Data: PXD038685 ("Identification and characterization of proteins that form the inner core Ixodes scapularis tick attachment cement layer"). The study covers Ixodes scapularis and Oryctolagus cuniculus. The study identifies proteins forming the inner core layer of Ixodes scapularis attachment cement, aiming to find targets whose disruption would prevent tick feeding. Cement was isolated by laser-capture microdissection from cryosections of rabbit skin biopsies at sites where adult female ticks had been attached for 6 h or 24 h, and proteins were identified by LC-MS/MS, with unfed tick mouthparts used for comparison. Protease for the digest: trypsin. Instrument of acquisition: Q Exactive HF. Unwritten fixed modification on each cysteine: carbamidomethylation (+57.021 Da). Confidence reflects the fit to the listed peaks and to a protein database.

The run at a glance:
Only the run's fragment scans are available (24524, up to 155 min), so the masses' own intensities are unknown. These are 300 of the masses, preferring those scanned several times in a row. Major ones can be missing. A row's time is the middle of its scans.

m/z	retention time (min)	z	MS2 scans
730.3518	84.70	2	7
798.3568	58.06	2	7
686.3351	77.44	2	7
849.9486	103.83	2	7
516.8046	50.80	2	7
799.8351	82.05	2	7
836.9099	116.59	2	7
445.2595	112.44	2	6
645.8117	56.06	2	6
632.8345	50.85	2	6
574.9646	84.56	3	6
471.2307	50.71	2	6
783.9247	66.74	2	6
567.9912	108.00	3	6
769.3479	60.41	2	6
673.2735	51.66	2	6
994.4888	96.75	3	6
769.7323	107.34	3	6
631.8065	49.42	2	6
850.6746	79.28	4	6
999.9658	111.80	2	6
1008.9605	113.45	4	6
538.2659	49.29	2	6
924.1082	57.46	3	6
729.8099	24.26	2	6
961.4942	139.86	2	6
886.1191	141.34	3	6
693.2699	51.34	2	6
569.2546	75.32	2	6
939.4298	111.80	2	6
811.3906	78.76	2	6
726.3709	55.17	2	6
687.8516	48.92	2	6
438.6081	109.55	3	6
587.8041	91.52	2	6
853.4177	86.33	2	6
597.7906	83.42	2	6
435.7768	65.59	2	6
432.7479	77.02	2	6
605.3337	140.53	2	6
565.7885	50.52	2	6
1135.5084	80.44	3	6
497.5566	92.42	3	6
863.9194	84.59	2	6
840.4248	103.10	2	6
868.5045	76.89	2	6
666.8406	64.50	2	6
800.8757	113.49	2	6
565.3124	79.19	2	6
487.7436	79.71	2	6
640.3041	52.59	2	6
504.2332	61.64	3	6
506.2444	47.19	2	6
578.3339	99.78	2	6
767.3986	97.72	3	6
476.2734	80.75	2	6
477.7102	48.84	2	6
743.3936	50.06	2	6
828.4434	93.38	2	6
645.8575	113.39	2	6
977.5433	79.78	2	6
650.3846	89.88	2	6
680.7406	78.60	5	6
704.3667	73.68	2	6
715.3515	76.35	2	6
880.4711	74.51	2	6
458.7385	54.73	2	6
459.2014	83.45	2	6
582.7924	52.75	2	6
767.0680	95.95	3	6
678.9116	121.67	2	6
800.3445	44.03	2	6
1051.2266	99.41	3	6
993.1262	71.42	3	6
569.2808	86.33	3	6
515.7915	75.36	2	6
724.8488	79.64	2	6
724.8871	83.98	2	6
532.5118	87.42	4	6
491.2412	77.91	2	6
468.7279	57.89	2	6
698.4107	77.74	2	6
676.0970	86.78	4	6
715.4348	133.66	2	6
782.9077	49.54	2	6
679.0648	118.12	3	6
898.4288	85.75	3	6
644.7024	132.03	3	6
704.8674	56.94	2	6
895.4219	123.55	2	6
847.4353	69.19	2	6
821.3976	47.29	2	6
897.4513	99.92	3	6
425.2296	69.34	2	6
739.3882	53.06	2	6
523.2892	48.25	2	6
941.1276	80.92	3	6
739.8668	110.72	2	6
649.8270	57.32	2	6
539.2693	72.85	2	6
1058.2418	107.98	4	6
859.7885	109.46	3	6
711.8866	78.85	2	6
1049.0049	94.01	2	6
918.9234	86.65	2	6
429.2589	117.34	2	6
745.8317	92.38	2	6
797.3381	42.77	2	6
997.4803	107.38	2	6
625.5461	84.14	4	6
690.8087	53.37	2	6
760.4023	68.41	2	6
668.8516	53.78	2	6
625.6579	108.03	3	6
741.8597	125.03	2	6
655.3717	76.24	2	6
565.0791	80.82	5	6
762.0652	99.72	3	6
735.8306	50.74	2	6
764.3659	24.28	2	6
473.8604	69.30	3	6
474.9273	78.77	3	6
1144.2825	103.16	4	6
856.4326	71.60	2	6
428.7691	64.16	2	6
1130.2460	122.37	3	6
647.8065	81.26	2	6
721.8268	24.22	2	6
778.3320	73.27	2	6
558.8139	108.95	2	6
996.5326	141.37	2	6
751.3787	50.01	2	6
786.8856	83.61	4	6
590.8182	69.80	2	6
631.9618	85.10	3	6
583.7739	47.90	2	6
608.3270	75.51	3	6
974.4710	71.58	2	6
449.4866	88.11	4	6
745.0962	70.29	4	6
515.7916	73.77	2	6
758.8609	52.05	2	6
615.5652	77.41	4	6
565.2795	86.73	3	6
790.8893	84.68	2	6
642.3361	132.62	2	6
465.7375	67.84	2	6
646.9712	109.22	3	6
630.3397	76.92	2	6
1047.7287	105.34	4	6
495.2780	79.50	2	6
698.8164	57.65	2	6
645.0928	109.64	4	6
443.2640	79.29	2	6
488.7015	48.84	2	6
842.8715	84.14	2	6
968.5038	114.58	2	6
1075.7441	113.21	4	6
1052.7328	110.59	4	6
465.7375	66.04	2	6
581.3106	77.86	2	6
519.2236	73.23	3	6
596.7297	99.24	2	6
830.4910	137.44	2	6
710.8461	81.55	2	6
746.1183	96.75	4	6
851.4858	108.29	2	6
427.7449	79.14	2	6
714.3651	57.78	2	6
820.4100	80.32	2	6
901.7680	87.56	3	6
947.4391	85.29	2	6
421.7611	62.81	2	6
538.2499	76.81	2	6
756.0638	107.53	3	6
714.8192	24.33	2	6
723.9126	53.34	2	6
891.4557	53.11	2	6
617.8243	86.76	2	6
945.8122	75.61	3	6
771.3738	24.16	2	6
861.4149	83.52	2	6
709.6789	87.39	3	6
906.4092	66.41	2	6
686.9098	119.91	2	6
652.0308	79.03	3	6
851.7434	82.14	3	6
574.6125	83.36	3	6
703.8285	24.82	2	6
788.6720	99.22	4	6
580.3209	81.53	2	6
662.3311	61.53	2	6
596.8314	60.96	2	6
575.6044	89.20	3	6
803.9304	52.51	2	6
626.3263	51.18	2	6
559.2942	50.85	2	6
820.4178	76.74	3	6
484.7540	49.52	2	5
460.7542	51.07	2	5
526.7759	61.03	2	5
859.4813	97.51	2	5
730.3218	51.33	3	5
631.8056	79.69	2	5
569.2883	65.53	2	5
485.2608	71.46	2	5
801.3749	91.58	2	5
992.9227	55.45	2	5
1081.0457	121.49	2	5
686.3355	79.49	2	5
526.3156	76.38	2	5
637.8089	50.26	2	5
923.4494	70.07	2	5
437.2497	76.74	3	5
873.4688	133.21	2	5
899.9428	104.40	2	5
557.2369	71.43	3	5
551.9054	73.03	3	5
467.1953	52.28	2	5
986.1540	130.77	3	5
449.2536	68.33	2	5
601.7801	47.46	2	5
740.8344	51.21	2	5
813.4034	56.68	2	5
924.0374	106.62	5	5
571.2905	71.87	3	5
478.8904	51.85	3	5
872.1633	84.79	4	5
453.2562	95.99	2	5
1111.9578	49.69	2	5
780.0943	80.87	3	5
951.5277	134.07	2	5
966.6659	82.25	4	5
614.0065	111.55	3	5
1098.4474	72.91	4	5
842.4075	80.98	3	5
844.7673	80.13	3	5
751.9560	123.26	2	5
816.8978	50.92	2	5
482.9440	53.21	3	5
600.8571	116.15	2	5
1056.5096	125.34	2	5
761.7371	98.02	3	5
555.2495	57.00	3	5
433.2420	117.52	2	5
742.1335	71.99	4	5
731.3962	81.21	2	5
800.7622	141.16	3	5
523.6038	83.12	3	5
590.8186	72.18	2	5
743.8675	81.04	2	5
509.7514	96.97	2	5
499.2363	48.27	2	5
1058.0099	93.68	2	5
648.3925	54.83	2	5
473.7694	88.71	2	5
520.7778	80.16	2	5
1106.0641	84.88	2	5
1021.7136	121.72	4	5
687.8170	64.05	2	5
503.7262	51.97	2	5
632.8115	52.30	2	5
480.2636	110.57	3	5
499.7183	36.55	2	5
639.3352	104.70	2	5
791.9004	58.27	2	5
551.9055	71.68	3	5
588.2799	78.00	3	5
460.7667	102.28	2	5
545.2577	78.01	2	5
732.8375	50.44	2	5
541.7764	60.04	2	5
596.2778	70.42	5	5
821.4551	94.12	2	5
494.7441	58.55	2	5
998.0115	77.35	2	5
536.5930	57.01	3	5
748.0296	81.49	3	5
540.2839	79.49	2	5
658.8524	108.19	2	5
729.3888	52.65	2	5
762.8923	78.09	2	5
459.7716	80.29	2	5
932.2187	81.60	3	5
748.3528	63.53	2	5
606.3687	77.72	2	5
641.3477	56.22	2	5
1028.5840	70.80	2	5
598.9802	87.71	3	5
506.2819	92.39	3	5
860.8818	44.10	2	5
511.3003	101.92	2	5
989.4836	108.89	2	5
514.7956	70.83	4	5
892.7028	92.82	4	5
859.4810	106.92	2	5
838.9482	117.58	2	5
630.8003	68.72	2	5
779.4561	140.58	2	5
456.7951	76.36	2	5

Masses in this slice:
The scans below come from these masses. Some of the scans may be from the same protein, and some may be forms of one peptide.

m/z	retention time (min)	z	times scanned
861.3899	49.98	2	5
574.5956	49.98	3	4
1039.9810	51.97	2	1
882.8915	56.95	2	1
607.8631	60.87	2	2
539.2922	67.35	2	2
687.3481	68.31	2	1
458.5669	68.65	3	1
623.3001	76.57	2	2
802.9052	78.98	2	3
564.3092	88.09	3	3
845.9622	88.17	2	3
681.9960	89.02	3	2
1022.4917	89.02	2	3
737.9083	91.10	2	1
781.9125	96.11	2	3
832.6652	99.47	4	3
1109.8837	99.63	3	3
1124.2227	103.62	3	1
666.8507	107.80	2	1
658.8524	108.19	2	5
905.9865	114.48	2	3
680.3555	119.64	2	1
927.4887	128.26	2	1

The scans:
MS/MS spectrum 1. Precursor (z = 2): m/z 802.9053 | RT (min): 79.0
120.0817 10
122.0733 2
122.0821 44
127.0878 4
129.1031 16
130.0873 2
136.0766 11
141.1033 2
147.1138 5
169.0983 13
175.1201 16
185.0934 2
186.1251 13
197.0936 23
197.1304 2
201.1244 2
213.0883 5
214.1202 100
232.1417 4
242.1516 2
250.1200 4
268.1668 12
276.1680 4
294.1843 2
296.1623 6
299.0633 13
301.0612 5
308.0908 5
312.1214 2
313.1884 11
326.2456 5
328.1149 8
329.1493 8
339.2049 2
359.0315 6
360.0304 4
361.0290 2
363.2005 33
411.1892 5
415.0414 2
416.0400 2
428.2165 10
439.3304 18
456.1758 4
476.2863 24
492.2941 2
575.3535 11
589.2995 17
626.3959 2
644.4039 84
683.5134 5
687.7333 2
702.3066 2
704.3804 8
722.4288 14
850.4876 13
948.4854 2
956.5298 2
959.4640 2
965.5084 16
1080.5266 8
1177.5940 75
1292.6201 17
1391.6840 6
Peptide candidates:
1. VNVDPDDQFVISTR (0.99)
Explained peaks:
120.0817,Imm-F
175.1201,y1
185.0934,int(DP-CO)
186.1251,a2
197.0936,b2-NH3
201.1244,int(IS)
213.0883,int(DP)
214.1202,b2
276.1680,y2
296.1623,b3-NH3
313.1884,b3
328.1149,int(DPD)
329.1493,int(NVD)
363.2005,y3
411.1892,b4-NH3
428.2165,b4
456.1758,int(PDDQ)
476.2863,y4
575.3535,y5
589.2995,y10²⁺
722.4288,y6
850.4876,y7
948.4854,y8-NH3
965.5084,y8
1177.5940,y10
1292.6201,y11
1391.6840,y12

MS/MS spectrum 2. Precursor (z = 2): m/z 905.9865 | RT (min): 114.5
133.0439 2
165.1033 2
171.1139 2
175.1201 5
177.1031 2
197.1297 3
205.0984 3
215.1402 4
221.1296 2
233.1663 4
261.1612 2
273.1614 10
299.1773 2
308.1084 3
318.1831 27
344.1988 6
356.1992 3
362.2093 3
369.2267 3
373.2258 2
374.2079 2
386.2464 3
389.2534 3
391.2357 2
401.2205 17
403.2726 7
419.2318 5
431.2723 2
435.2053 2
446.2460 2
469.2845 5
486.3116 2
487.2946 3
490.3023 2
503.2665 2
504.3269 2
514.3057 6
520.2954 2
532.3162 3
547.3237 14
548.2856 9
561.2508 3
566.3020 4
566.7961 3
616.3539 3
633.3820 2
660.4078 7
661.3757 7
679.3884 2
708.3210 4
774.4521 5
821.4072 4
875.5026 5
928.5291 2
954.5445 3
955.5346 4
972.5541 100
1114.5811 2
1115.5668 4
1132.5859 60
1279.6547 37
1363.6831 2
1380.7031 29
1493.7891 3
Peptide candidates:
1. LGFLTFCPTNLGTTIR (0.99)
Explained peaks:
133.0439,Imm-C(cam)
171.1139,b2
175.1201,y1
177.1031,int(GF-CO)
197.1297,int(LT-H2O)
205.0984,int(GF)
215.1402,int(LT)
233.1663,int(FL-CO)
261.1612,int(FL)
308.1084,int(FC)
318.1831,b3
344.1988,int(FLT-H2O)
362.2093,int(FLT)
389.2534,y3
403.2726,a4
419.2318,int(GFLT)
431.2723,b4
490.3023,y4
514.3057,b5-H2O
532.3162,b5
547.3237,y5
566.7961,y10²⁺
660.4078,y6
661.3757,b6-H2O
679.3884,b6
774.4521,y7
821.4072,b7-H2O
875.5026,y8
954.5445,y9-H2O
955.5346,y9-NH3
972.5541,y9
1114.5811,y10-H2O
1115.5668,y10-NH3
1132.5859,y10
1279.6547,y11
1363.6831,y12-NH3
1380.7031,y12
1493.7891,y13

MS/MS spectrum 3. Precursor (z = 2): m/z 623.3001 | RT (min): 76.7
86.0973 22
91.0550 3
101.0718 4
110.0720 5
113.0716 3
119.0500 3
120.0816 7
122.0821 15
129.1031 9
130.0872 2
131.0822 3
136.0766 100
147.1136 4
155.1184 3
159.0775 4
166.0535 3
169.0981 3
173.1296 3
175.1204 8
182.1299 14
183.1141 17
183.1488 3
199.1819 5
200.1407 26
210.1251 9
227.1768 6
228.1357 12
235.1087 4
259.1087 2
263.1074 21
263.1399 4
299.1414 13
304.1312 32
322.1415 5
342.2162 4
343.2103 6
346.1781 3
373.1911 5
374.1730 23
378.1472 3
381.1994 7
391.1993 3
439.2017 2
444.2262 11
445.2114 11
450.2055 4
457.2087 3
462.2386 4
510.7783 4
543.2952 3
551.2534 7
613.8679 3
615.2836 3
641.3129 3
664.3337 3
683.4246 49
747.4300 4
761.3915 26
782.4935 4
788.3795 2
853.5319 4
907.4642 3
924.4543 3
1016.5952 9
Peptide candidates:
1. GTYYPLTGMDK (0.99)
Explained peaks:
86.0973,Imm-L/I
129.1031,y1-H2O
130.0872,y1-NH3
131.0822,a2
136.0766,Imm-Y
147.1136,y1
159.0775,b2
304.1312,b3-H2O
322.1415,b3
381.1994,y7²⁺
450.2055,y4
551.2534,y5
615.2836,int(PLTGMD)
664.3337,y6
761.3915,y7
924.4543,y8

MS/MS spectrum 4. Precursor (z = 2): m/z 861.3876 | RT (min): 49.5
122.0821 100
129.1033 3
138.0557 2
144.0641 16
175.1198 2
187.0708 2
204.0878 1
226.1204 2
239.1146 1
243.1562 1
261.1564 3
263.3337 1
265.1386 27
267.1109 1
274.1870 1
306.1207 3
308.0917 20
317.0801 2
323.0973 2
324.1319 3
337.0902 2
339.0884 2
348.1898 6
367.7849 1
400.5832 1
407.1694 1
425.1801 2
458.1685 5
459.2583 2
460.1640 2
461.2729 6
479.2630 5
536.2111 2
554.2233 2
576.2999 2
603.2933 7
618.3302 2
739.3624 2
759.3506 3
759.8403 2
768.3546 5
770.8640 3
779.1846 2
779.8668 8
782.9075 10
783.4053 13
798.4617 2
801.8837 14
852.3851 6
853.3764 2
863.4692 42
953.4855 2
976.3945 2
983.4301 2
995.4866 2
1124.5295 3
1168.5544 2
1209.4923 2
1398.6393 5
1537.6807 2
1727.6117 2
Peptide candidates:
1. GEHTESEGGVYDISNK (0.99)
Explained peaks:
129.1033,y1-H2O
187.0708,b2
261.1564,y2
306.1207,b3-H2O
324.1319,b3
348.1898,y3
407.1694,b4-H2O
425.1801,b4
461.2729,y4
536.2111,b5-H2O
554.2233,b5
576.2999,y5
739.3624,y6
759.3506,y14-H2O²⁺
759.8403,y14-NH3²⁺
768.3546,y14²⁺
852.3851,prec-H2O²⁺
1168.5544,y11
1398.6393,y13

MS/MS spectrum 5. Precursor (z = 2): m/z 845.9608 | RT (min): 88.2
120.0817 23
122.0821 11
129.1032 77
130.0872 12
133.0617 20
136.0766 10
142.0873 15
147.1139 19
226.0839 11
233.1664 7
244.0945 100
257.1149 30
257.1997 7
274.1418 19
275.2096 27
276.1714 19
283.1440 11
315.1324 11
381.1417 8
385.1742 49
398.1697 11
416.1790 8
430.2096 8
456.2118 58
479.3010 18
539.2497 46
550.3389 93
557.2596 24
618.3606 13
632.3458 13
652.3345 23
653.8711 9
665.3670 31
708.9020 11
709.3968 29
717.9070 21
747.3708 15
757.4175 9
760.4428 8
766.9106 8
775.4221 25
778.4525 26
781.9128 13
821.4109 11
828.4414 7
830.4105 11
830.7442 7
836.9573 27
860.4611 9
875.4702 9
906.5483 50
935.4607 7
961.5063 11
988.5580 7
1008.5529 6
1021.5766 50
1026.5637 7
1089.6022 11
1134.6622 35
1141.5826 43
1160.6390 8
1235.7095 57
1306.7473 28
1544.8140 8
Peptide candidates:
1. [Acetyl]-VDQATLDKLDAGFKK (0.99)
Explained peaks:
120.0817,Imm-F
129.1032,y1-H2O
130.0872,y1-NH3
142.0873,b1
147.1139,y1
244.0945,int(DQ)
257.1149,b2
257.1997,y2-H2O
275.2096,y2
276.1714,int(FK)
315.1324,int(DQA)
385.1742,b3
416.1790,int(DQAT)
456.2118,b4
479.3010,y4
539.2497,b5-H2O
550.3389,y5
557.2596,b5
618.3606,y11²⁺
652.3345,b6-H2O
653.8711,y12²⁺
665.3670,y6
708.9020,y13-H2O²⁺
709.3968,y13-NH3²⁺
717.9070,y13²⁺
760.4428,y7-H2O
766.9106,y14-NH3²⁺
775.4221,y14²⁺
778.4525,y7
836.9573,prec-H2O²⁺
906.5483,y8
1008.5529,b9-H2O
1021.5766,y9
1026.5637,b9
1134.6622,y10
1141.5826,b10
1235.7095,y11
1306.7473,y12
1544.8140,b14

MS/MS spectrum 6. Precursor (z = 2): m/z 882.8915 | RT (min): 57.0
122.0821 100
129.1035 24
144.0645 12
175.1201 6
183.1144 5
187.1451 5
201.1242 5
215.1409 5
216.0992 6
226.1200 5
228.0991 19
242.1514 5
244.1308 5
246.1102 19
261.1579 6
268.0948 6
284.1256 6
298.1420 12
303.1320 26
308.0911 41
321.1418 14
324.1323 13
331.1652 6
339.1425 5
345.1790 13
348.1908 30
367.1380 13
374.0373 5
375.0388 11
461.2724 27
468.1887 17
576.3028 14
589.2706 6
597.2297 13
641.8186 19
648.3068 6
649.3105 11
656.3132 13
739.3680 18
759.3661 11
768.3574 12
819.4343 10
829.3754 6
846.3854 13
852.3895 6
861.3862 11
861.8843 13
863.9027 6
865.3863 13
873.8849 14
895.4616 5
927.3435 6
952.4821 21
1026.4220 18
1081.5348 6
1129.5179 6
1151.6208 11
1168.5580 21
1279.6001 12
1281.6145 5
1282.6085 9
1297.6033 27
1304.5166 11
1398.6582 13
Against scan 4, this peptide measures about 43.01 Da heavier. Recurring here: that scan's y2, y3, y4, y5, y6, y11, y13 and y14²⁺. Shifted by that mass: that scan's b3 to 367.1380, b4 to 468.1887, b5 to 597.2297.
Peptide candidates:
1. [Carbamyl]-GEHTESEGGVYDISNK (0.85)
2. another sequence or form (0.15)
Explained peaks:
129.1035,y1-H2O
244.1308,y2-NH3
261.1579,y2
331.1652,y3-NH3
339.1425,a3
348.1908,y3
367.1380,b3
461.2724,y4
468.1887,b4
576.3028,y5
597.2297,b5
649.3105,y12²⁺
739.3680,y6
768.3574,y14²⁺
873.8849,prec-H2O²⁺
895.4616,y8
927.3435,b9
952.4821,y9
1026.4220,b10
1081.5348,y10
1168.5580,y11
1279.6001,y12-H2O
1297.6033,y12
1304.5166,b12
1398.6582,y13

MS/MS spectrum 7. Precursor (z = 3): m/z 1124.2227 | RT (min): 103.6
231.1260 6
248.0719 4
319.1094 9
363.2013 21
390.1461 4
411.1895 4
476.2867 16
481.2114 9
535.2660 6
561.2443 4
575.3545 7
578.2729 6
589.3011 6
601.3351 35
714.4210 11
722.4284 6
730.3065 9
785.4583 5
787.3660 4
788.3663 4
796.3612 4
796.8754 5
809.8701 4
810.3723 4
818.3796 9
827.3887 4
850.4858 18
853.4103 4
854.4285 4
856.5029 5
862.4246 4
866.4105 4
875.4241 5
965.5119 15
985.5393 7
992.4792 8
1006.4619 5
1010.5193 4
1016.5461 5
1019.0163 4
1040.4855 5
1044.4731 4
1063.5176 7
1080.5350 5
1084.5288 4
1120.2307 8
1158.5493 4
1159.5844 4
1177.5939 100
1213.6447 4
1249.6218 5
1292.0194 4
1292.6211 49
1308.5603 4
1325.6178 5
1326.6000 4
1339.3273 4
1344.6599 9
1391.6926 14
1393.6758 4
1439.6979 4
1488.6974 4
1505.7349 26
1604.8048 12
Peptide candidates:
1. ATDK[Carbamyl]HPPTDFGDLNTLVNVDPDDQFVISTR (0.35)
2. another sequence or form (0.65)
Explained peaks:
363.2013,y3
411.1895,int(PPTD)
476.2867,y4
575.3545,y5
578.2729,b5-H2O
589.3011,y10²⁺
722.4284,y6
818.3796,b15-H2O²⁺
827.3887,b15²⁺
850.4858,y7
965.5119,y8
1006.4619,b9
1063.5176,y9-NH3
1080.5350,y9
1159.5844,y10-H2O
1177.5939,y10
1292.6211,y11
1308.5603,b12-NH3
1391.6926,y12
1488.6974,y13-NH3
1505.7349,y13
1604.8048,y14

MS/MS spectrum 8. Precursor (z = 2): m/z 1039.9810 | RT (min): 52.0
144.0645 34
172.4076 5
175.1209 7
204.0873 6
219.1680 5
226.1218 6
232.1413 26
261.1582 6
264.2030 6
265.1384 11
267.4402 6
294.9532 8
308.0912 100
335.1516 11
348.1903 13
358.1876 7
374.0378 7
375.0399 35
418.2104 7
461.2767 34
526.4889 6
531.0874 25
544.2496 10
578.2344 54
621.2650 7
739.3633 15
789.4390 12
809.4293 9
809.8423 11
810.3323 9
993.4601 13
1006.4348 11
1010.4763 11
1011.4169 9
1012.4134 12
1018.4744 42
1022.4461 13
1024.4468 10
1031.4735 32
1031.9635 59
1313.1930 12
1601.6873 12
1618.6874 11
Peptide candidates:
1. [Carbamyl]-GTRGEHTESEGGVYDISNK (0.30)
2. another sequence or form (0.70)
Explained peaks:
261.1582,y2
348.1903,y3
358.1876,b3
461.2767,y4
544.2496,b5
621.2650,b12²⁺
739.3633,y6
809.8423,b15²⁺
1031.4735,prec-NH3²⁺
1601.6873,b15-NH3
1618.6874,b15

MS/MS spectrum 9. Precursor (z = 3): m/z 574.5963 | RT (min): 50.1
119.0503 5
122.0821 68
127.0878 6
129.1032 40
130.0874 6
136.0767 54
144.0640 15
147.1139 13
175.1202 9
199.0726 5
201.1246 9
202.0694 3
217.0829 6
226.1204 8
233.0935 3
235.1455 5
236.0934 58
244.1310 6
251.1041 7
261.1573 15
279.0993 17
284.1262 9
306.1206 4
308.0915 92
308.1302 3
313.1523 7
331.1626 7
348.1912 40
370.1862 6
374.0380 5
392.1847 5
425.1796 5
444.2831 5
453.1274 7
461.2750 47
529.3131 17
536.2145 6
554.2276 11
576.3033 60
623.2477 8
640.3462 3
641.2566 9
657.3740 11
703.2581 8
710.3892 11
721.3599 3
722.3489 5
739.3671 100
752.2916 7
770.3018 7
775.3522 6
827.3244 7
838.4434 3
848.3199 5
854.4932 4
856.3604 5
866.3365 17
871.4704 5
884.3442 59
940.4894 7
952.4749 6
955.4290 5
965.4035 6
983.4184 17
Same neutral mass as scan 4, at another charge. The peaks in common include scan 4's b4, b5, y2, y3, y4, y5 and y6.
Peptide candidates:
1. GEHTESEGGVYDISNK (0.99)
Explained peaks:
129.1032,y1-H2O
130.0874,y1-NH3
136.0767,Imm-Y
147.1139,y1
199.0726,int(ES-H2O)
201.1246,int(IS)
217.0829,int(ES)
244.1310,y2-NH3
251.1041,int(YD-CO)
261.1573,y2
279.0993,int(YD)
306.1206,b3-H2O
331.1626,y3-NH3
348.1912,y3
370.1862,y6²⁺
392.1847,int(YDI)
425.1796,b4
461.2750,y4
536.2145,b5-H2O
554.2276,b5
576.3033,y5
623.2477,b6-H2O
641.2566,b6
721.3599,y6-H2O
722.3489,y6-NH3
739.3671,y6
752.2916,b7-H2O
770.3018,b7
827.3244,b8
838.4434,y7
866.3365,b9-H2O
884.3442,b9
952.4749,y9
965.4035,b10-H2O
983.4184,b10

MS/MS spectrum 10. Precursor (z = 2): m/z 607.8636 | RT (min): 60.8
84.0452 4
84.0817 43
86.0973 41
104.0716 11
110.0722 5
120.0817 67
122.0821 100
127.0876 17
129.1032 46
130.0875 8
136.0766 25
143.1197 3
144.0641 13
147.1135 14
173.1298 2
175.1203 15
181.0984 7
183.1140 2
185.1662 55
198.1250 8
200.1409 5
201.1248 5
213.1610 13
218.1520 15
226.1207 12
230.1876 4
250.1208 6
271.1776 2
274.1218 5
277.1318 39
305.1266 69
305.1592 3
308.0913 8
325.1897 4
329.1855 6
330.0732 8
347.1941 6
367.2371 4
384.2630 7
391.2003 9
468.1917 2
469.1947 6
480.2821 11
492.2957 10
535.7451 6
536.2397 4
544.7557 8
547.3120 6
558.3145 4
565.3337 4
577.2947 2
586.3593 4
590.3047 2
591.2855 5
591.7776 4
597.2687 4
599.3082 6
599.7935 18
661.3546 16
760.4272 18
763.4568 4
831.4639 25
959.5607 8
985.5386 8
Peptide candidates:
1. LVK[Carbamyl]AVNSIEAK (0.70)
2. [Carbamyl]-LVKAVNSIEAK (0.20)
Explained peaks under the best match:
84.0452,Imm-E-H2O
84.0817,Imm-K-NH3
86.0973,Imm-L/I
129.1032,y1-H2O
130.0875,y1-NH3
147.1135,y1
185.1662,a2
200.1409,y2-H2O
201.1248,y2-NH3
213.1610,b2
218.1520,y2
329.1855,y3-H2O
347.1941,y3
367.2371,b3-NH3
384.2630,b3
547.3120,y5
661.3546,y6
760.4272,y7
831.4639,y8
985.5386,y9-NH3

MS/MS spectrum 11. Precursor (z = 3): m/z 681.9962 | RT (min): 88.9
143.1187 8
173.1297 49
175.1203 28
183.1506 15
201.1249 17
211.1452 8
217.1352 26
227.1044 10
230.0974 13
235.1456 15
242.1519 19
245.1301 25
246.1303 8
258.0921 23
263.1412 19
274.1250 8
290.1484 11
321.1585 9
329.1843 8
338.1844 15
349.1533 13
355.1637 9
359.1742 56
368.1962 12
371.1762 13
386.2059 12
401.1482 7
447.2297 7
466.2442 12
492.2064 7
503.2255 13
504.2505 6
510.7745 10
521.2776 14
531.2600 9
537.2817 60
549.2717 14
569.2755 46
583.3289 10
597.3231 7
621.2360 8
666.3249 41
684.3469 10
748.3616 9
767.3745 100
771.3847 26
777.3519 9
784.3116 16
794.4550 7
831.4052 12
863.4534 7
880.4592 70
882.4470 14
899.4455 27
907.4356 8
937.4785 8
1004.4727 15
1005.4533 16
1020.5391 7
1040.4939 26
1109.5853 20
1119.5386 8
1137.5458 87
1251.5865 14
Peptide candidates:
1. SLQGYPFNPCLTEAQYR (0.99)
Explained peaks:
173.1297,a2
175.1203,y1
201.1249,b2
217.1352,int(PF-CO)
230.0974,int(PC-CO)
242.1519,int(LQ)
245.1301,int(PF)
246.1303,int(CL-CO)
258.0921,int(PC)
274.1250,int(CL)
321.1585,y2-NH3
329.1843,b3
338.1844,y2
349.1533,int(QGY)
359.1742,int(PFN)
368.1962,b4-H2O
371.1762,int(PCL)
386.2059,b4
466.2442,y3
521.2776,a5
531.2600,b5-H2O
537.2817,y4
549.2717,b5
569.2755,y9²⁺
666.3249,y5
748.3616,y12²⁺
767.3745,y6
880.4592,y7
907.4356,b8
1040.4939,y8
1119.5386,y9-H2O
1137.5458,y9
1251.5865,y10

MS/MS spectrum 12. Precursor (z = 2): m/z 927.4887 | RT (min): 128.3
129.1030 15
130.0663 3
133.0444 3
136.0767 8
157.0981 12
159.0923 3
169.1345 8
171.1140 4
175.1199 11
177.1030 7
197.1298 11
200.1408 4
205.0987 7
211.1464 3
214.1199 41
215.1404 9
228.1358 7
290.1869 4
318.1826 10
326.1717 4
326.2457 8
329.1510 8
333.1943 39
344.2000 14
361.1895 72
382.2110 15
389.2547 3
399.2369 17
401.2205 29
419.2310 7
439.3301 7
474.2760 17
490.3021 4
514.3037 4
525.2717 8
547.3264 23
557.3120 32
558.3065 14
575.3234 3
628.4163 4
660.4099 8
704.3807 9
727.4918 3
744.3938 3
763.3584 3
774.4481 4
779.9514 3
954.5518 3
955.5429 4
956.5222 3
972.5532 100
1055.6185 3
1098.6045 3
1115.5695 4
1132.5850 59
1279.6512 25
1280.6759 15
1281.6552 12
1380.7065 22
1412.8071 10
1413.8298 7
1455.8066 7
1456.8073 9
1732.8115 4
Relative to scan 2, this peptide measures about 43.00 Da heavier. Shared peaks include that scan's y4, y5, y6, y7, y9, y10, y11 and y12. Moved by the same mass: scan 2's b2 to 214.1199, b3 to 361.1895, b4 to 474.2760, b5 to 575.3234.
Peptide candidates:
1. [Carbamyl]-LGFLTFCPTNLGTTIR (0.90)
Explained peaks:
129.1030,a1
133.0444,Imm-C(cam)
157.0981,b1
171.1140,int(LG)
175.1199,y1
177.1030,int(GF-CO)
197.1298,int(LT-H2O)
200.1408,int(NL-CO)
205.0987,int(GF)
214.1199,b2
215.1404,int(LT)
228.1358,int(NL)
318.1826,int(GFL)
333.1943,a3
361.1895,b3
389.2547,y3
419.2310,int(GFLT)
474.2760,b4
490.3021,y4
547.3264,y5
557.3120,b5-H2O
575.3234,b5
660.4099,y6
704.3807,b6-H2O
774.4481,y7
954.5518,y9-H2O
972.5532,y9
1115.5695,y10-NH3
1132.5850,y10
1279.6512,y11
1380.7065,y12

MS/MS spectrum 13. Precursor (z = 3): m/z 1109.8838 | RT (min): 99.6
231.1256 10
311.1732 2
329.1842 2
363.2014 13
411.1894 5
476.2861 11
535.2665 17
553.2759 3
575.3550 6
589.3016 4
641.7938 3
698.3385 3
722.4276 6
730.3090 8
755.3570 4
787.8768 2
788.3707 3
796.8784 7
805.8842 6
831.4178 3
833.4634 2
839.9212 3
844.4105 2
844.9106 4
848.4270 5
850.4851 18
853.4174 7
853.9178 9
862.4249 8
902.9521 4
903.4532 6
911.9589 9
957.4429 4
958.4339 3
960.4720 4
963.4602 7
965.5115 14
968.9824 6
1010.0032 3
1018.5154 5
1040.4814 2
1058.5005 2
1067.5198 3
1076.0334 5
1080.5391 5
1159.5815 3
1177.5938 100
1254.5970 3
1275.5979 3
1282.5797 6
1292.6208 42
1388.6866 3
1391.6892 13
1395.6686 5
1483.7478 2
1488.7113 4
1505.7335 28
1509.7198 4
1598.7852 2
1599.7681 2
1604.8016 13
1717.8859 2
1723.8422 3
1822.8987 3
Relative to scan 1, the neutral mass is about 1722.83 Da heavier. The peaks in common include that scan's y5, y6, y7, y8, y10, y10²⁺, y11 and y12.
Peptide candidates:
1. ATDKHPPTDFGDLNTLVNVDPDDQFVISTR (0.99)
Explained peaks:
311.1732,int(LNT-H2O)
329.1842,int(LNT)
363.2014,y3
411.1894,int(PPTD)
476.2861,y4
535.2665,b5-H2O
553.2759,b5
575.3550,y5
589.3016,y10²⁺
641.7938,b12²⁺
698.3385,b13²⁺
722.4276,y6
755.3570,b14²⁺
796.8784,b15-H2O²⁺
805.8842,b15²⁺
833.4634,y7-NH3
848.4270,b8
850.4851,y7
853.4174,b16-H2O²⁺
853.9178,b16-NH3²⁺
862.4249,b16²⁺
902.9521,b17-H2O²⁺
903.4532,b17-NH3²⁺
911.9589,b17²⁺
960.4720,b18-NH3²⁺
963.4602,b9
965.5115,y8
968.9824,b18²⁺
1010.0032,b19-NH3²⁺
1018.5154,b19²⁺
1067.5198,b20-NH3²⁺
1076.0334,b20²⁺
1080.5391,y9
1159.5815,y10-H2O
1177.5938,y10
1275.5979,y11-NH3
1282.5797,b12
1292.6208,y11
1391.6892,y12
1395.6686,b13
1488.7113,y13-NH3
1505.7335,y13
1509.7198,b14
1604.8016,y14
1717.8859,y15
1723.8422,b16
1822.8987,b17

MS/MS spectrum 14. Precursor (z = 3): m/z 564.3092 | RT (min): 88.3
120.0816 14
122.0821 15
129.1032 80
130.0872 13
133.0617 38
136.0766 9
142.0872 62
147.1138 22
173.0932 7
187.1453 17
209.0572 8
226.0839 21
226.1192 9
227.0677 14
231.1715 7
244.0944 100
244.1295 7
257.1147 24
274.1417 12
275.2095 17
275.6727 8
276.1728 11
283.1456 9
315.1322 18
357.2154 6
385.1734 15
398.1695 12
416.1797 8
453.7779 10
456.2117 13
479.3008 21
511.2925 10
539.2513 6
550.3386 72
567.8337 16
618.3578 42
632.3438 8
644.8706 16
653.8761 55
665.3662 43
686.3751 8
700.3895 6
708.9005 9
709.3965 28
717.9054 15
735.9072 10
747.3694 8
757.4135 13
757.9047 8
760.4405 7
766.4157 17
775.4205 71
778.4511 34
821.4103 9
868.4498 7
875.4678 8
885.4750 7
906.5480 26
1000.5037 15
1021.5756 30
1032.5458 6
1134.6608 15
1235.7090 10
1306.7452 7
Same neutral mass as scan 5, in a different charge state and at about the same time. Shared peaks include scan 5's y9, y10, y11, y11²⁺, y12, y12²⁺, y13²⁺ and y14²⁺.
Peptide candidates:
1. [Acetyl]-VDQATLDKLDAGFKK (0.99)
Explained peaks:
120.0816,Imm-F
129.1032,y1-H2O
130.0872,y1-NH3
142.0872,b1
147.1138,y1
173.0932,int(AT)
244.0944,int(DQ)
244.1295,int(DK)
257.1147,b2
275.2095,y2
275.6727,y5²⁺
276.1728,int(FK)
315.1322,int(DQA)
357.2154,int(LDK)
385.1734,b3
416.1797,int(DQAT)
453.7779,y8²⁺
456.2117,b4
479.3008,y4
511.2925,y9²⁺
539.2513,b5-H2O
550.3386,y5
567.8337,y10²⁺
618.3578,y11²⁺
644.8706,y12-H2O²⁺
653.8761,y12²⁺
665.3662,y6
708.9005,y13-H2O²⁺
709.3965,y13-NH3²⁺
717.9054,y13²⁺
760.4405,y7-H2O
766.4157,y14-H2O²⁺
775.4205,y14²⁺
778.4511,y7
906.5480,y8
1021.5756,y9
1134.6608,y10
1235.7090,y11
1306.7452,y12

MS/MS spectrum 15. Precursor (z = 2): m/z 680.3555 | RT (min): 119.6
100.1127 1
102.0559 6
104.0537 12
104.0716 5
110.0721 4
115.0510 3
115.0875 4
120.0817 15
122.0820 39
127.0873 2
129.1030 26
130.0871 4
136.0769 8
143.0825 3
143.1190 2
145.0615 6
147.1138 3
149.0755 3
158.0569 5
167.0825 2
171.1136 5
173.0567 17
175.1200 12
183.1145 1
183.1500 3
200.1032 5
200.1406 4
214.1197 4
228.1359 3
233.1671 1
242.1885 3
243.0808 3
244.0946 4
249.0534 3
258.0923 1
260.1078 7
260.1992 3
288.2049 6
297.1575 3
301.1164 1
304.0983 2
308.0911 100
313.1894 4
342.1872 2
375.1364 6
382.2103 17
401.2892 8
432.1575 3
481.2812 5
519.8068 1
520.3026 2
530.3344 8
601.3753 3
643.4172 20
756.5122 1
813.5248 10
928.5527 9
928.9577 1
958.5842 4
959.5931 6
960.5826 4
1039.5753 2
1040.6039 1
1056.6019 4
Peptide candidates:
1. [Carbamyl]-EMQDGILELIR (0.90)
Explained peaks:
102.0559,Imm-E
104.0537,Imm-M
145.0615,a1
173.0567,b1
175.1200,y1
288.2049,y2
301.1164,int(QDG)
304.0983,b2
375.1364,int(MQD)
401.2892,y3
432.1575,b3
519.8068,y9-H2O²⁺
530.3344,y4
643.4172,y5
813.5248,y7
928.5527,y8
1039.5753,y9-NH3
1056.6019,y9

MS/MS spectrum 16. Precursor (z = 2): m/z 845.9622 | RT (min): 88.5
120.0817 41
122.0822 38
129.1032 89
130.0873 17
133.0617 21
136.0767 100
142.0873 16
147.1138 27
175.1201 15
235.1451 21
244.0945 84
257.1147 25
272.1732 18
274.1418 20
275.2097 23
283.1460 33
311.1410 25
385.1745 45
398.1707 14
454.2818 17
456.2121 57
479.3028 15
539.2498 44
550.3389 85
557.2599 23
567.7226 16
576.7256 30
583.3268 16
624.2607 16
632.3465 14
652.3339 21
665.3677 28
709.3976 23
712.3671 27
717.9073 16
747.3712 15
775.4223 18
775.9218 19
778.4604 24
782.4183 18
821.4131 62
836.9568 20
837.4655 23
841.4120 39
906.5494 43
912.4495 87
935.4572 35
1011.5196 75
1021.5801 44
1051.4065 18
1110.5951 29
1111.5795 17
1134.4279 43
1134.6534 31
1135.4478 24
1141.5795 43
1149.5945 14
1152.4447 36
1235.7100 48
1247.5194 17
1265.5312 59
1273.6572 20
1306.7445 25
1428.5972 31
Same precursor as scan 5 and at about the same time. Shared peaks include that scan's y6, y8, y9, y10, y11, y12, y13²⁺ and y14²⁺.
Peptide candidates:
1. [Acetyl]-VDQATLDKLDAGFKK (0.99)
Explained peaks:
120.0817,Imm-F
129.1032,y1-H2O
130.0873,y1-NH3
142.0873,b1
147.1138,y1
244.0945,int(DAG)
257.1147,b2
275.2097,y2
385.1745,b3
456.2121,b4
479.3028,y4
539.2498,b5-H2O
550.3389,y5
557.2599,b5
652.3339,b6-H2O
665.3677,y6
709.3976,y13-NH3²⁺
717.9073,y13²⁺
775.4223,y14²⁺
775.9218,y14²⁺ isotope
836.9568,prec-H2O²⁺
837.4655,prec-H2O²⁺ isotope
906.5494,y8
1021.5801,y9
1134.6534,y10
1141.5795,b10
1235.7100,y11
1306.7445,y12

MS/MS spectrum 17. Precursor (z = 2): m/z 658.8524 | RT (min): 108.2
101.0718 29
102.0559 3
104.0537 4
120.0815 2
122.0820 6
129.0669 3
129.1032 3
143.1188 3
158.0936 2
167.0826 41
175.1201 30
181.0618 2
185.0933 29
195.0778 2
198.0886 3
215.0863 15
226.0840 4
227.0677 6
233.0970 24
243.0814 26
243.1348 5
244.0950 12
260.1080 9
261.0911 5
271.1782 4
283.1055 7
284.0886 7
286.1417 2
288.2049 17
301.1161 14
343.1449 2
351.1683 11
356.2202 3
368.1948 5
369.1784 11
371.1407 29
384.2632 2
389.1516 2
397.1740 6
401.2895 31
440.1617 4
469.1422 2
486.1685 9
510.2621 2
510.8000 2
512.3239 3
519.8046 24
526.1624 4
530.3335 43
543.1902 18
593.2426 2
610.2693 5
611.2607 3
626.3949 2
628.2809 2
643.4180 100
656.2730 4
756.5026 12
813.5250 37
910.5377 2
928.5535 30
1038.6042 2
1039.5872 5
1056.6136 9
Compared with scan 15, this peptide measures about 43.01 Da lighter. Shared peaks include scan 15's y1, y2, y3, y4, y5, y7, y8 and y9. Shifted by that mass: scan 15's b2 to 261.0911, b3 to 389.1516.
Peptide candidates:
1. EMQDGILELIR (0.99)
Explained peaks:
101.0718,Imm-Q
102.0559,a1
104.0537,Imm-M
158.0936,y1-NH3
175.1201,y1
233.0970,a2
243.0814,b2-H2O
243.1348,int(LE)
244.0950,int(QD)
260.1080,int(MQ)
261.0911,b2
271.1782,y2-NH3
286.1417,int(DGI)
288.2049,y2
301.1161,int(QDG)
356.2202,int(ILE)
371.1407,b3-H2O
384.2632,y3-NH3
389.1516,b3
401.2895,y3
486.1685,b4-H2O
512.3239,y4-H2O
519.8046,y9-H2O²⁺
530.3335,y4
543.1902,b5-H2O
626.3949,y5-NH3
643.4180,y5
656.2730,b6-H2O
756.5026,y6
813.5250,y7
910.5377,y8-H2O
928.5535,y8
1038.6042,y9-H2O
1039.5872,y9-NH3
1056.6136,y9

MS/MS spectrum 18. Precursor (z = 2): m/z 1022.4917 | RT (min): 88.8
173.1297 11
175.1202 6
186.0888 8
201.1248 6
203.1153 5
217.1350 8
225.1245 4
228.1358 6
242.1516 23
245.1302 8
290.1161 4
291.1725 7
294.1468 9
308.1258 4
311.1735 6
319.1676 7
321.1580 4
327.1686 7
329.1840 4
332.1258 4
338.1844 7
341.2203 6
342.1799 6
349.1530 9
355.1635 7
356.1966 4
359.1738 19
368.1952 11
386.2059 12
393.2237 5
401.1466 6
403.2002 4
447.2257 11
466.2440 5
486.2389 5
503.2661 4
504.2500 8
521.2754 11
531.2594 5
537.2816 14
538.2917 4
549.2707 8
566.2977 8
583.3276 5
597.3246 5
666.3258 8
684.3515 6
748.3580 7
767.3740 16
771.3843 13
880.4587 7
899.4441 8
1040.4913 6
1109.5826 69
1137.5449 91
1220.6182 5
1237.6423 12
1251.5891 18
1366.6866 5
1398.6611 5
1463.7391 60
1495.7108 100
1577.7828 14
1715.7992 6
Same neutral mass as scan 11, at another charge and at about the same time. Recurring here: that scan's y4, y5, y6, y7, y8, y9, y10 and y12²⁺.
Peptide candidates:
1. SLQGYPFNPCLTEAQYR (0.99)
Explained peaks:
173.1297,a2
175.1202,y1
186.0888,int(QG)
201.1248,b2
217.1350,int(PF-CO)
242.1516,int(LQ)
245.1302,int(PF)
311.1735,b3-H2O
321.1580,y2-NH3
329.1840,b3
338.1844,y2
349.1530,int(QGY)
359.1738,int(PFN)
368.1952,b4-H2O
386.2059,b4
466.2440,y3
521.2754,a5
531.2594,b5-H2O
537.2816,y4
549.2707,b5
666.3258,y5
748.3580,y12²⁺
767.3740,y6
880.4587,y7
1040.4913,y8
1137.5449,y9
1251.5891,y10
1398.6611,y11
1495.7108,y12
1715.7992,y14

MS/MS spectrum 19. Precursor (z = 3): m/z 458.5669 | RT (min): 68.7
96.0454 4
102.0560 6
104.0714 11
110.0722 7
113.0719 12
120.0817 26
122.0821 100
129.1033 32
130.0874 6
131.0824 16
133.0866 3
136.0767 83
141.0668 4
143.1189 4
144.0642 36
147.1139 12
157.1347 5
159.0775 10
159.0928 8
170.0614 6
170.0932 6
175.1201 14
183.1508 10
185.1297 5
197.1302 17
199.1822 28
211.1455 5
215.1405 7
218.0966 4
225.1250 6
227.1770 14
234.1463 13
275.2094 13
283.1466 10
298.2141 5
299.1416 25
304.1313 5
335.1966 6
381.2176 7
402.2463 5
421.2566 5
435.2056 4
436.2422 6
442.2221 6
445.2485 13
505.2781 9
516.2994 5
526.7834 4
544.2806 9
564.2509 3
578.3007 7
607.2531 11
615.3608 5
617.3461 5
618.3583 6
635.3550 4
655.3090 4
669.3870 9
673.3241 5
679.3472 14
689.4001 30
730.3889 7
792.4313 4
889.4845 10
Compared with scan 3, the neutral mass is about 128.09 Da heavier. Recurring here: scan 3's b2 and y1. Moved by the same mass, divided by the ion's charge: scan 3's y4 to 578.3007 (y5 here), y5 to 679.3472 (y6 here), y6 to 792.4313 (y7 here), y7 to 889.4845 (y8 here), y7²⁺ to 445.2485 (y8²⁺ here).
Peptide candidates:
1. GTYYPLTGMDKK (0.99)
Explained peaks:
129.1033,y1-H2O
130.0874,y1-NH3
131.0824,a2
136.0767,Imm-Y
141.0668,b2-H2O
147.1139,y1
159.0775,b2
275.2094,y2
304.1313,b3-H2O
436.2422,y8-H2O²⁺
445.2485,y8²⁺
526.7834,y9²⁺
564.2509,b5-H2O
578.3007,y5
679.3472,y6
792.4313,y7
889.4845,y8

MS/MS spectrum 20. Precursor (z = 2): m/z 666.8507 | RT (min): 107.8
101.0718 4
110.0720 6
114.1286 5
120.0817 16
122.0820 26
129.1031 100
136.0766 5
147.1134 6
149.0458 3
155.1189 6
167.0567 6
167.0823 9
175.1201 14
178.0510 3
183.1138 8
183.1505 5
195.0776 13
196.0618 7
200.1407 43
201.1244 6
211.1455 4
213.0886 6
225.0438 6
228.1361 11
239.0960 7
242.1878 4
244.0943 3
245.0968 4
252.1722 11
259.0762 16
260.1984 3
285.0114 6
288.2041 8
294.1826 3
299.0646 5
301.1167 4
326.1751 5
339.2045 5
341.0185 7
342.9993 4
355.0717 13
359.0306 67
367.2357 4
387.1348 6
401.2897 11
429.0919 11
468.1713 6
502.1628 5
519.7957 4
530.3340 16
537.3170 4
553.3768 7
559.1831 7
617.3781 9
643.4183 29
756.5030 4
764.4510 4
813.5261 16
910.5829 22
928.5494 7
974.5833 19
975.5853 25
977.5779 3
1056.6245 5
Against scan 17, the neutral mass is about 16.00 Da heavier. The peaks in common include that scan's y1, y2, y3, y4, y5, y6, y7 and y8.
Peptide candidates:
1. EM[Oxidation]QDGILELIR (0.99)
Explained peaks:
101.0718,Imm-Q
175.1201,y1
213.0886,b2-CH4SO
259.0762,b2-H2O
288.2041,y2
301.1167,int(QDG)
387.1348,b3-H2O
401.2897,y3
502.1628,b4-H2O
530.3340,y4
559.1831,b5-H2O
643.4183,y5
756.5030,y6
813.5261,y7
928.5494,y8

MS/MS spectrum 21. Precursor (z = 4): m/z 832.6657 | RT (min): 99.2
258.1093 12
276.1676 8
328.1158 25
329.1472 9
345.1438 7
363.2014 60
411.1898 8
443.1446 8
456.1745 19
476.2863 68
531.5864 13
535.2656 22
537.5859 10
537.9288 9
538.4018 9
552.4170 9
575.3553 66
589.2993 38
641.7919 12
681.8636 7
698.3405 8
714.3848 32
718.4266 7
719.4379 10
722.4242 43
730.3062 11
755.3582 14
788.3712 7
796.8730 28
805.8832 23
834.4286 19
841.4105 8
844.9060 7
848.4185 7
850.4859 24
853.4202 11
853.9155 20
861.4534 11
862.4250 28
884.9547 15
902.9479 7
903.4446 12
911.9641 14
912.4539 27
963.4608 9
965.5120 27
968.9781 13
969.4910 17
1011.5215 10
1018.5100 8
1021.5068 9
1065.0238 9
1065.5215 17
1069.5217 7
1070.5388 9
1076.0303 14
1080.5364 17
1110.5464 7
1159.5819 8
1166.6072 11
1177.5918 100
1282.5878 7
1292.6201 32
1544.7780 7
The same neutral mass as scan 13, at another charge and at about the same time. Shared peaks include that scan's y5, y6, y7, y8, y9, y10, y10²⁺ and y11.
Peptide candidates:
1. ATDKHPPTDFGDLNTLVNVDPDDQFVISTR (0.99)
Explained peaks:
276.1676,y2
328.1158,int(DPD)
329.1472,int(NVD)
363.2014,y3
411.1898,int(PPTD)
443.1446,int(DPDD)
456.1745,int(PDDQ)
476.2863,y4
535.2656,b5-H2O
537.5859,b15³⁺
575.3553,y5
589.2993,y10²⁺
641.7919,b12²⁺
698.3405,b13²⁺
722.4242,y6
755.3582,b14²⁺
796.8730,b15-H2O²⁺
805.8832,b15²⁺
850.4859,y7
853.4202,b16-H2O²⁺
853.9155,b16-NH3²⁺
862.4250,b16²⁺
902.9479,b17-H2O²⁺
903.4446,b17-NH3²⁺
911.9641,b17²⁺
963.4608,b9
965.5120,y8
968.9781,b18²⁺
1018.5100,b19²⁺
1076.0303,b20²⁺
1080.5364,y9
1159.5819,y10-H2O
1177.5918,y10
1282.5878,b12
1292.6201,y11

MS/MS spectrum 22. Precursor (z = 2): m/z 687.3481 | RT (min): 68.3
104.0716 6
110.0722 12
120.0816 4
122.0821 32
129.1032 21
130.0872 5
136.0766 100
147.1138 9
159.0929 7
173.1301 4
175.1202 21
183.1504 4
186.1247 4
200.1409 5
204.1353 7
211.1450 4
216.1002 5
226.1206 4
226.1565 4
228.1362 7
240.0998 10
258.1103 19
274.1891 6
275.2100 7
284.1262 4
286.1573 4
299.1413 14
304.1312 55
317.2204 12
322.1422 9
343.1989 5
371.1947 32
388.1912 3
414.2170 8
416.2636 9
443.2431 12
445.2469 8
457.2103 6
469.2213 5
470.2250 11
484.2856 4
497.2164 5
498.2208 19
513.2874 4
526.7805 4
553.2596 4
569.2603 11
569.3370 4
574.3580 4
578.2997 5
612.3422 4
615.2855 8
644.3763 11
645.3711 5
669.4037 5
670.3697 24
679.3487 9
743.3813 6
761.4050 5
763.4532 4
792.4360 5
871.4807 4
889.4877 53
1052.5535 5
The same neutral mass as scan 19, in a different charge state and at about the same time. The peaks in common include that scan's y1, y2, y5, y6, y7, y8, y8²⁺ and y9²⁺.
Peptide candidates:
1. GTYYPLTGMDKK (0.99)
Explained peaks:
129.1032,y1-H2O
130.0872,y1-NH3
136.0766,Imm-Y
147.1138,y1
275.2100,y2
304.1312,b3-H2O
322.1422,b3
445.2469,y8²⁺
526.7805,y9²⁺
578.2997,y5
615.2855,int(PLTGMD)
679.3487,y6
792.4360,y7
871.4807,y8-H2O
889.4877,y8
1052.5535,y9

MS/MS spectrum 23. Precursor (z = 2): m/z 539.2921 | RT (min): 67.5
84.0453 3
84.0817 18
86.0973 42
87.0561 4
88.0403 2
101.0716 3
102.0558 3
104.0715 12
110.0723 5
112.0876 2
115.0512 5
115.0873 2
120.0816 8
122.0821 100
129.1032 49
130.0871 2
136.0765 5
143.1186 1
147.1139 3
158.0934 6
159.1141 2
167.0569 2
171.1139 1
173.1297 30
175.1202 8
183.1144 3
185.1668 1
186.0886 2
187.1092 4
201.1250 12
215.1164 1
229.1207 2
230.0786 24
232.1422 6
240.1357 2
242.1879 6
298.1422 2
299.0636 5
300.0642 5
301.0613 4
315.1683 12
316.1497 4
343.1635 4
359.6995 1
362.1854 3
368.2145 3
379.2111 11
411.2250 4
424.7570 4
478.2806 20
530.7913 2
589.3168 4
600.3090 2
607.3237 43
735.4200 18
Peptide candidates:
1. GGDLKEVFGR (0.99)
Explained peaks:
84.0453,Imm-E-H2O
84.0817,Imm-K-NH3
86.0973,Imm-L/I
87.0561,a2
88.0403,Imm-D
102.0558,Imm-E
112.0876,Imm-R-NH3
115.0512,b2
120.0816,Imm-F
158.0934,y1-NH3
175.1202,y1
201.1250,int(DL-CO)
215.1164,y2-NH3
229.1207,int(DL)
230.0786,b3
232.1422,y2
242.1879,int(LK)
315.1683,a4
343.1635,b4
359.6995,y6-NH3²⁺
362.1854,y3-NH3
368.2145,y6²⁺
379.2111,y3
424.7570,y7²⁺
478.2806,y4
589.3168,y5-H2O
600.3090,b6
607.3237,y5
735.4200,y6

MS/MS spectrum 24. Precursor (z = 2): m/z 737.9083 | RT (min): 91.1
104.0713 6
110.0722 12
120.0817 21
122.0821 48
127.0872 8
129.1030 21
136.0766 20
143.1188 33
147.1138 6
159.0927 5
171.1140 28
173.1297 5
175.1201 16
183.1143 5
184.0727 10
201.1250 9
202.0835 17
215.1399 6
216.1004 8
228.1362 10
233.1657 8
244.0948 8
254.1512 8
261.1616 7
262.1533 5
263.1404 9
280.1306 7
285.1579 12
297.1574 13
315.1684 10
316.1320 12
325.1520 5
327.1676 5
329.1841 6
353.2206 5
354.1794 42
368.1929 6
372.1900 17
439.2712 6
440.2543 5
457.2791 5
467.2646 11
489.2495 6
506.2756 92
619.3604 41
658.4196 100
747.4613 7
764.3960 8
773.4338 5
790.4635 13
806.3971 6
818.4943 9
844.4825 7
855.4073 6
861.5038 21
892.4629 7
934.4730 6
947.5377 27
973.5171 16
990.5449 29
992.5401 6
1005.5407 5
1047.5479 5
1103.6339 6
Peptide candidates:
1. AVNSIEAK[Carbamyl]LPFSR (0.90)
Explained peaks:
120.0817,Imm-F
143.1188,a2
171.1140,b2
173.1297,int(SI-CO)
175.1201,y1
183.1143,int(SI-H2O)
184.0727,int(NS-H2O)
201.1250,int(SI)
202.0835,int(NS)
262.1533,y2
285.1579,b3
297.1574,int(NSI-H2O)
315.1684,int(NSI)
354.1794,b4-H2O
372.1900,b4
467.2646,b5-H2O
489.2495,y4-NH3
506.2756,y4
619.3604,y5
773.4338,y6-NH3
790.4635,y6
861.5038,y7
973.5171,y8-NH3
990.5449,y8
1103.6339,y9

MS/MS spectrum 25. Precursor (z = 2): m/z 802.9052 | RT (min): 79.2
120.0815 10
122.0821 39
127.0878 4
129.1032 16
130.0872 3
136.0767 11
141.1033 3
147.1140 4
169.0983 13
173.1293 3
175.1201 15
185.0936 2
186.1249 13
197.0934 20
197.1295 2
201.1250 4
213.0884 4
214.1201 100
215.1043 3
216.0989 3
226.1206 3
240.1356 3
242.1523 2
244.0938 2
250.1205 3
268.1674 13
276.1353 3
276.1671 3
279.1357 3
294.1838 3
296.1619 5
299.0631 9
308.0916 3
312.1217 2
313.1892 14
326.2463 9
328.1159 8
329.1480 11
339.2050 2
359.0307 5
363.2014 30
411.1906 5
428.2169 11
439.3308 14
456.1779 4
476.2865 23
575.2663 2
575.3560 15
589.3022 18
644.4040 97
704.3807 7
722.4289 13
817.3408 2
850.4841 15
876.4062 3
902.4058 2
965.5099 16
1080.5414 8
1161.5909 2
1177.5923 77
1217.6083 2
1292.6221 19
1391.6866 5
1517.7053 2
Same precursor as scan 1 and at about the same time. Shared peaks include that scan's y5, y6, y7, y8, y10, y10²⁺, y11 and y12.
Peptide candidates:
1. VNVDPDDQFVISTR (0.99)
Explained peaks:
120.0815,Imm-F
173.1293,int(IS-CO)
175.1201,y1
185.0936,int(DP-CO)
186.1249,a2
197.0934,b2-NH3
201.1250,int(IS)
213.0884,int(DP)
214.1201,b2
215.1043,int(VD)
216.0989,int(DQ-CO)
244.0938,int(DQ)
276.1353,int(QF)
276.1671,y2
296.1619,b3-NH3
313.1892,b3
328.1159,int(DPD)
329.1480,int(NVD)
363.2014,y3
411.1906,b4-NH3
428.2169,b4
456.1779,int(PDDQ)
476.2865,y4
575.3560,y5
589.3022,y10²⁺
722.4289,y6
850.4841,y7
965.5099,y8
1080.5414,y9
1177.5923,y10
1292.6221,y11
1391.6866,y12

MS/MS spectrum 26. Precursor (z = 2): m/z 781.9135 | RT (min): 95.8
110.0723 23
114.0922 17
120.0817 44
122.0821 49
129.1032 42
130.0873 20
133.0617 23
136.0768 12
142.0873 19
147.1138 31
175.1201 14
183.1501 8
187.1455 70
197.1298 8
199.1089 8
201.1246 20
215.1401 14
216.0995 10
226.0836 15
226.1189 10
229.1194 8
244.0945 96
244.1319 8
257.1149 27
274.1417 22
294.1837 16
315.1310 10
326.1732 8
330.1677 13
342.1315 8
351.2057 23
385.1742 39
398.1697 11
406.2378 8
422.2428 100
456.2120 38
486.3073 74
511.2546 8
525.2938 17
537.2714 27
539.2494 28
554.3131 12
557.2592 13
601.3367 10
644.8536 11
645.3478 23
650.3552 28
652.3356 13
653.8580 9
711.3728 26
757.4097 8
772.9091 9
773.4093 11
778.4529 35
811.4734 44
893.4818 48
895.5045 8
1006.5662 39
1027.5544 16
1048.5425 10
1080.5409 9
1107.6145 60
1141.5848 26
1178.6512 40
Relative to scan 14, this peptide measures about 128.09 Da lighter. Shared peaks include that scan's b1, b2, b3, b4 and y1. Shifted by that mass: that scan's y4 to 351.2057 (y3 here), y5 to 422.2428 (y4 here), y6 to 537.2714 (y5 here), y7 to 650.3552 (y6 here), y8 to 778.4529 (y7 here).
Peptide candidates:
1. [Acetyl]-VDQATLDKLDAGFK (0.99)
Explained peaks:
114.0922,a1
120.0817,Imm-F
129.1032,y1-H2O
130.0873,y1-NH3
142.0873,b1
147.1138,y1
187.1455,int(TL-CO)
197.1298,int(TL-H2O)
215.1401,int(TL)
216.0995,int(DQ-CO)
229.1194,a2
244.0945,int(DQ)
244.1319,int(DK)
257.1149,b2
294.1837,y2
315.1310,int(DQA)
330.1677,int(TLD)
351.2057,y3
385.1742,b3
422.2428,y4
456.2120,b4
537.2714,y5
539.2494,b5-H2O
554.3131,y10²⁺
557.2592,b5
644.8536,y12-H2O²⁺
645.3478,y12-NH3²⁺
650.3552,y6
652.3356,b6-H2O
653.8580,y12²⁺
711.3728,y13²⁺
772.9091,prec-H2O²⁺
773.4093,prec-H2O²⁺ isotope
778.4529,y7
893.4818,y8
1006.5662,y9
1107.6145,y10
1141.5848,b10
1178.6512,y11

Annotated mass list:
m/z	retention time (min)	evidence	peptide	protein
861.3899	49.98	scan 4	GEHTESEGGVYDISNK	Arginine kinase (A0A4D5RY41)
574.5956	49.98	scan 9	GEHTESEGGVYDISNK	Arginine kinase (A0A4D5RY41)
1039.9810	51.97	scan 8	[Carbamyl]-GTRGEHTESEGGVYDISNK (only a guess)	Arginine kinase (A0A4D5RY41), if the peptide is right
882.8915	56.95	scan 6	[Carbamyl]-GEHTESEGGVYDISNK	Arginine kinase (A0A4D5RY41)
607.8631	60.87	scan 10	LVK[Carbamyl]AVNSIEAK (site uncertain)	Arginine kinase (A0A4D5RY41)
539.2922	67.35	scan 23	GGDLKEVFGR	Arginine kinase (A0A4D5RY41)
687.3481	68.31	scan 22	GTYYPLTGMDKK	Arginine kinase (A0A4D5RY41)
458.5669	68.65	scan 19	GTYYPLTGMDKK	Arginine kinase (A0A4D5RY41)
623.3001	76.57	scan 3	GTYYPLTGMDK	Arginine kinase (A0A4D5RY41)
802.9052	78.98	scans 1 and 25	VNVDPDDQFVISTR	Arginine kinase (A0A4D5RY41)
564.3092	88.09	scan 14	[Acetyl]-VDQATLDKLDAGFKK	Arginine kinase (A0A4D5RY41)
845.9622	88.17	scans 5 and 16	[Acetyl]-VDQATLDKLDAGFKK	Arginine kinase (A0A4D5RY41)
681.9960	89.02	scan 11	SLQGYPFNPCLTEAQYR	Arginine kinase (A0A4D5RY41)
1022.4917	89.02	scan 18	SLQGYPFNPCLTEAQYR	Arginine kinase (A0A4D5RY41)
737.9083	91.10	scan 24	AVNSIEAK[Carbamyl]LPFSR	Arginine kinase (A0A4D5RY41)
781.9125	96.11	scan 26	[Acetyl]-VDQATLDKLDAGFK	Arginine kinase (A0A4D5RY41)
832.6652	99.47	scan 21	ATDKHPPTDFGDLNTLVNVDPDDQFVISTR	Arginine kinase (A0A4D5RY41)
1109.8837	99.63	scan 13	ATDKHPPTDFGDLNTLVNVDPDDQFVISTR	Arginine kinase (A0A4D5RY41)
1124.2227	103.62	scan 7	ATDK[Carbamyl]HPPTDFGDLNTLVNVDPDDQFVISTR (only a guess)	Arginine kinase (A0A4D5RY41), if the peptide is right
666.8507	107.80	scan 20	EM[Oxidation]QDGILELIR	Arginine kinase (A0A4D5RY41)
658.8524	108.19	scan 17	EMQDGILELIR	Arginine kinase (A0A4D5RY41)
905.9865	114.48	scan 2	LGFLTFCPTNLGTTIR	Arginine kinase (A0A4D5RY41)
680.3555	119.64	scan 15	[Carbamyl]-EMQDGILELIR	Arginine kinase (A0A4D5RY41)
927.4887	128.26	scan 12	[Carbamyl]-LGFLTFCPTNLGTTIR	Arginine kinase (A0A4D5RY41)

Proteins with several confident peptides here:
- Scans 1, 2, 3, 4, 5, 6, 9, 10, 11, 12, 13, 14, 15, 16, 17, 18, 19, 20, 21, 22, 23, 24, 25 and 26: 13 peptides of Arginine kinase (A0A4D5RY41). These scans cover residues 2-16, 95-124, 130-146, 165-176, 236-261, 265-280, 313-328 and 341-351 of its 356 residues. Scans 7 and 8 may belong here too.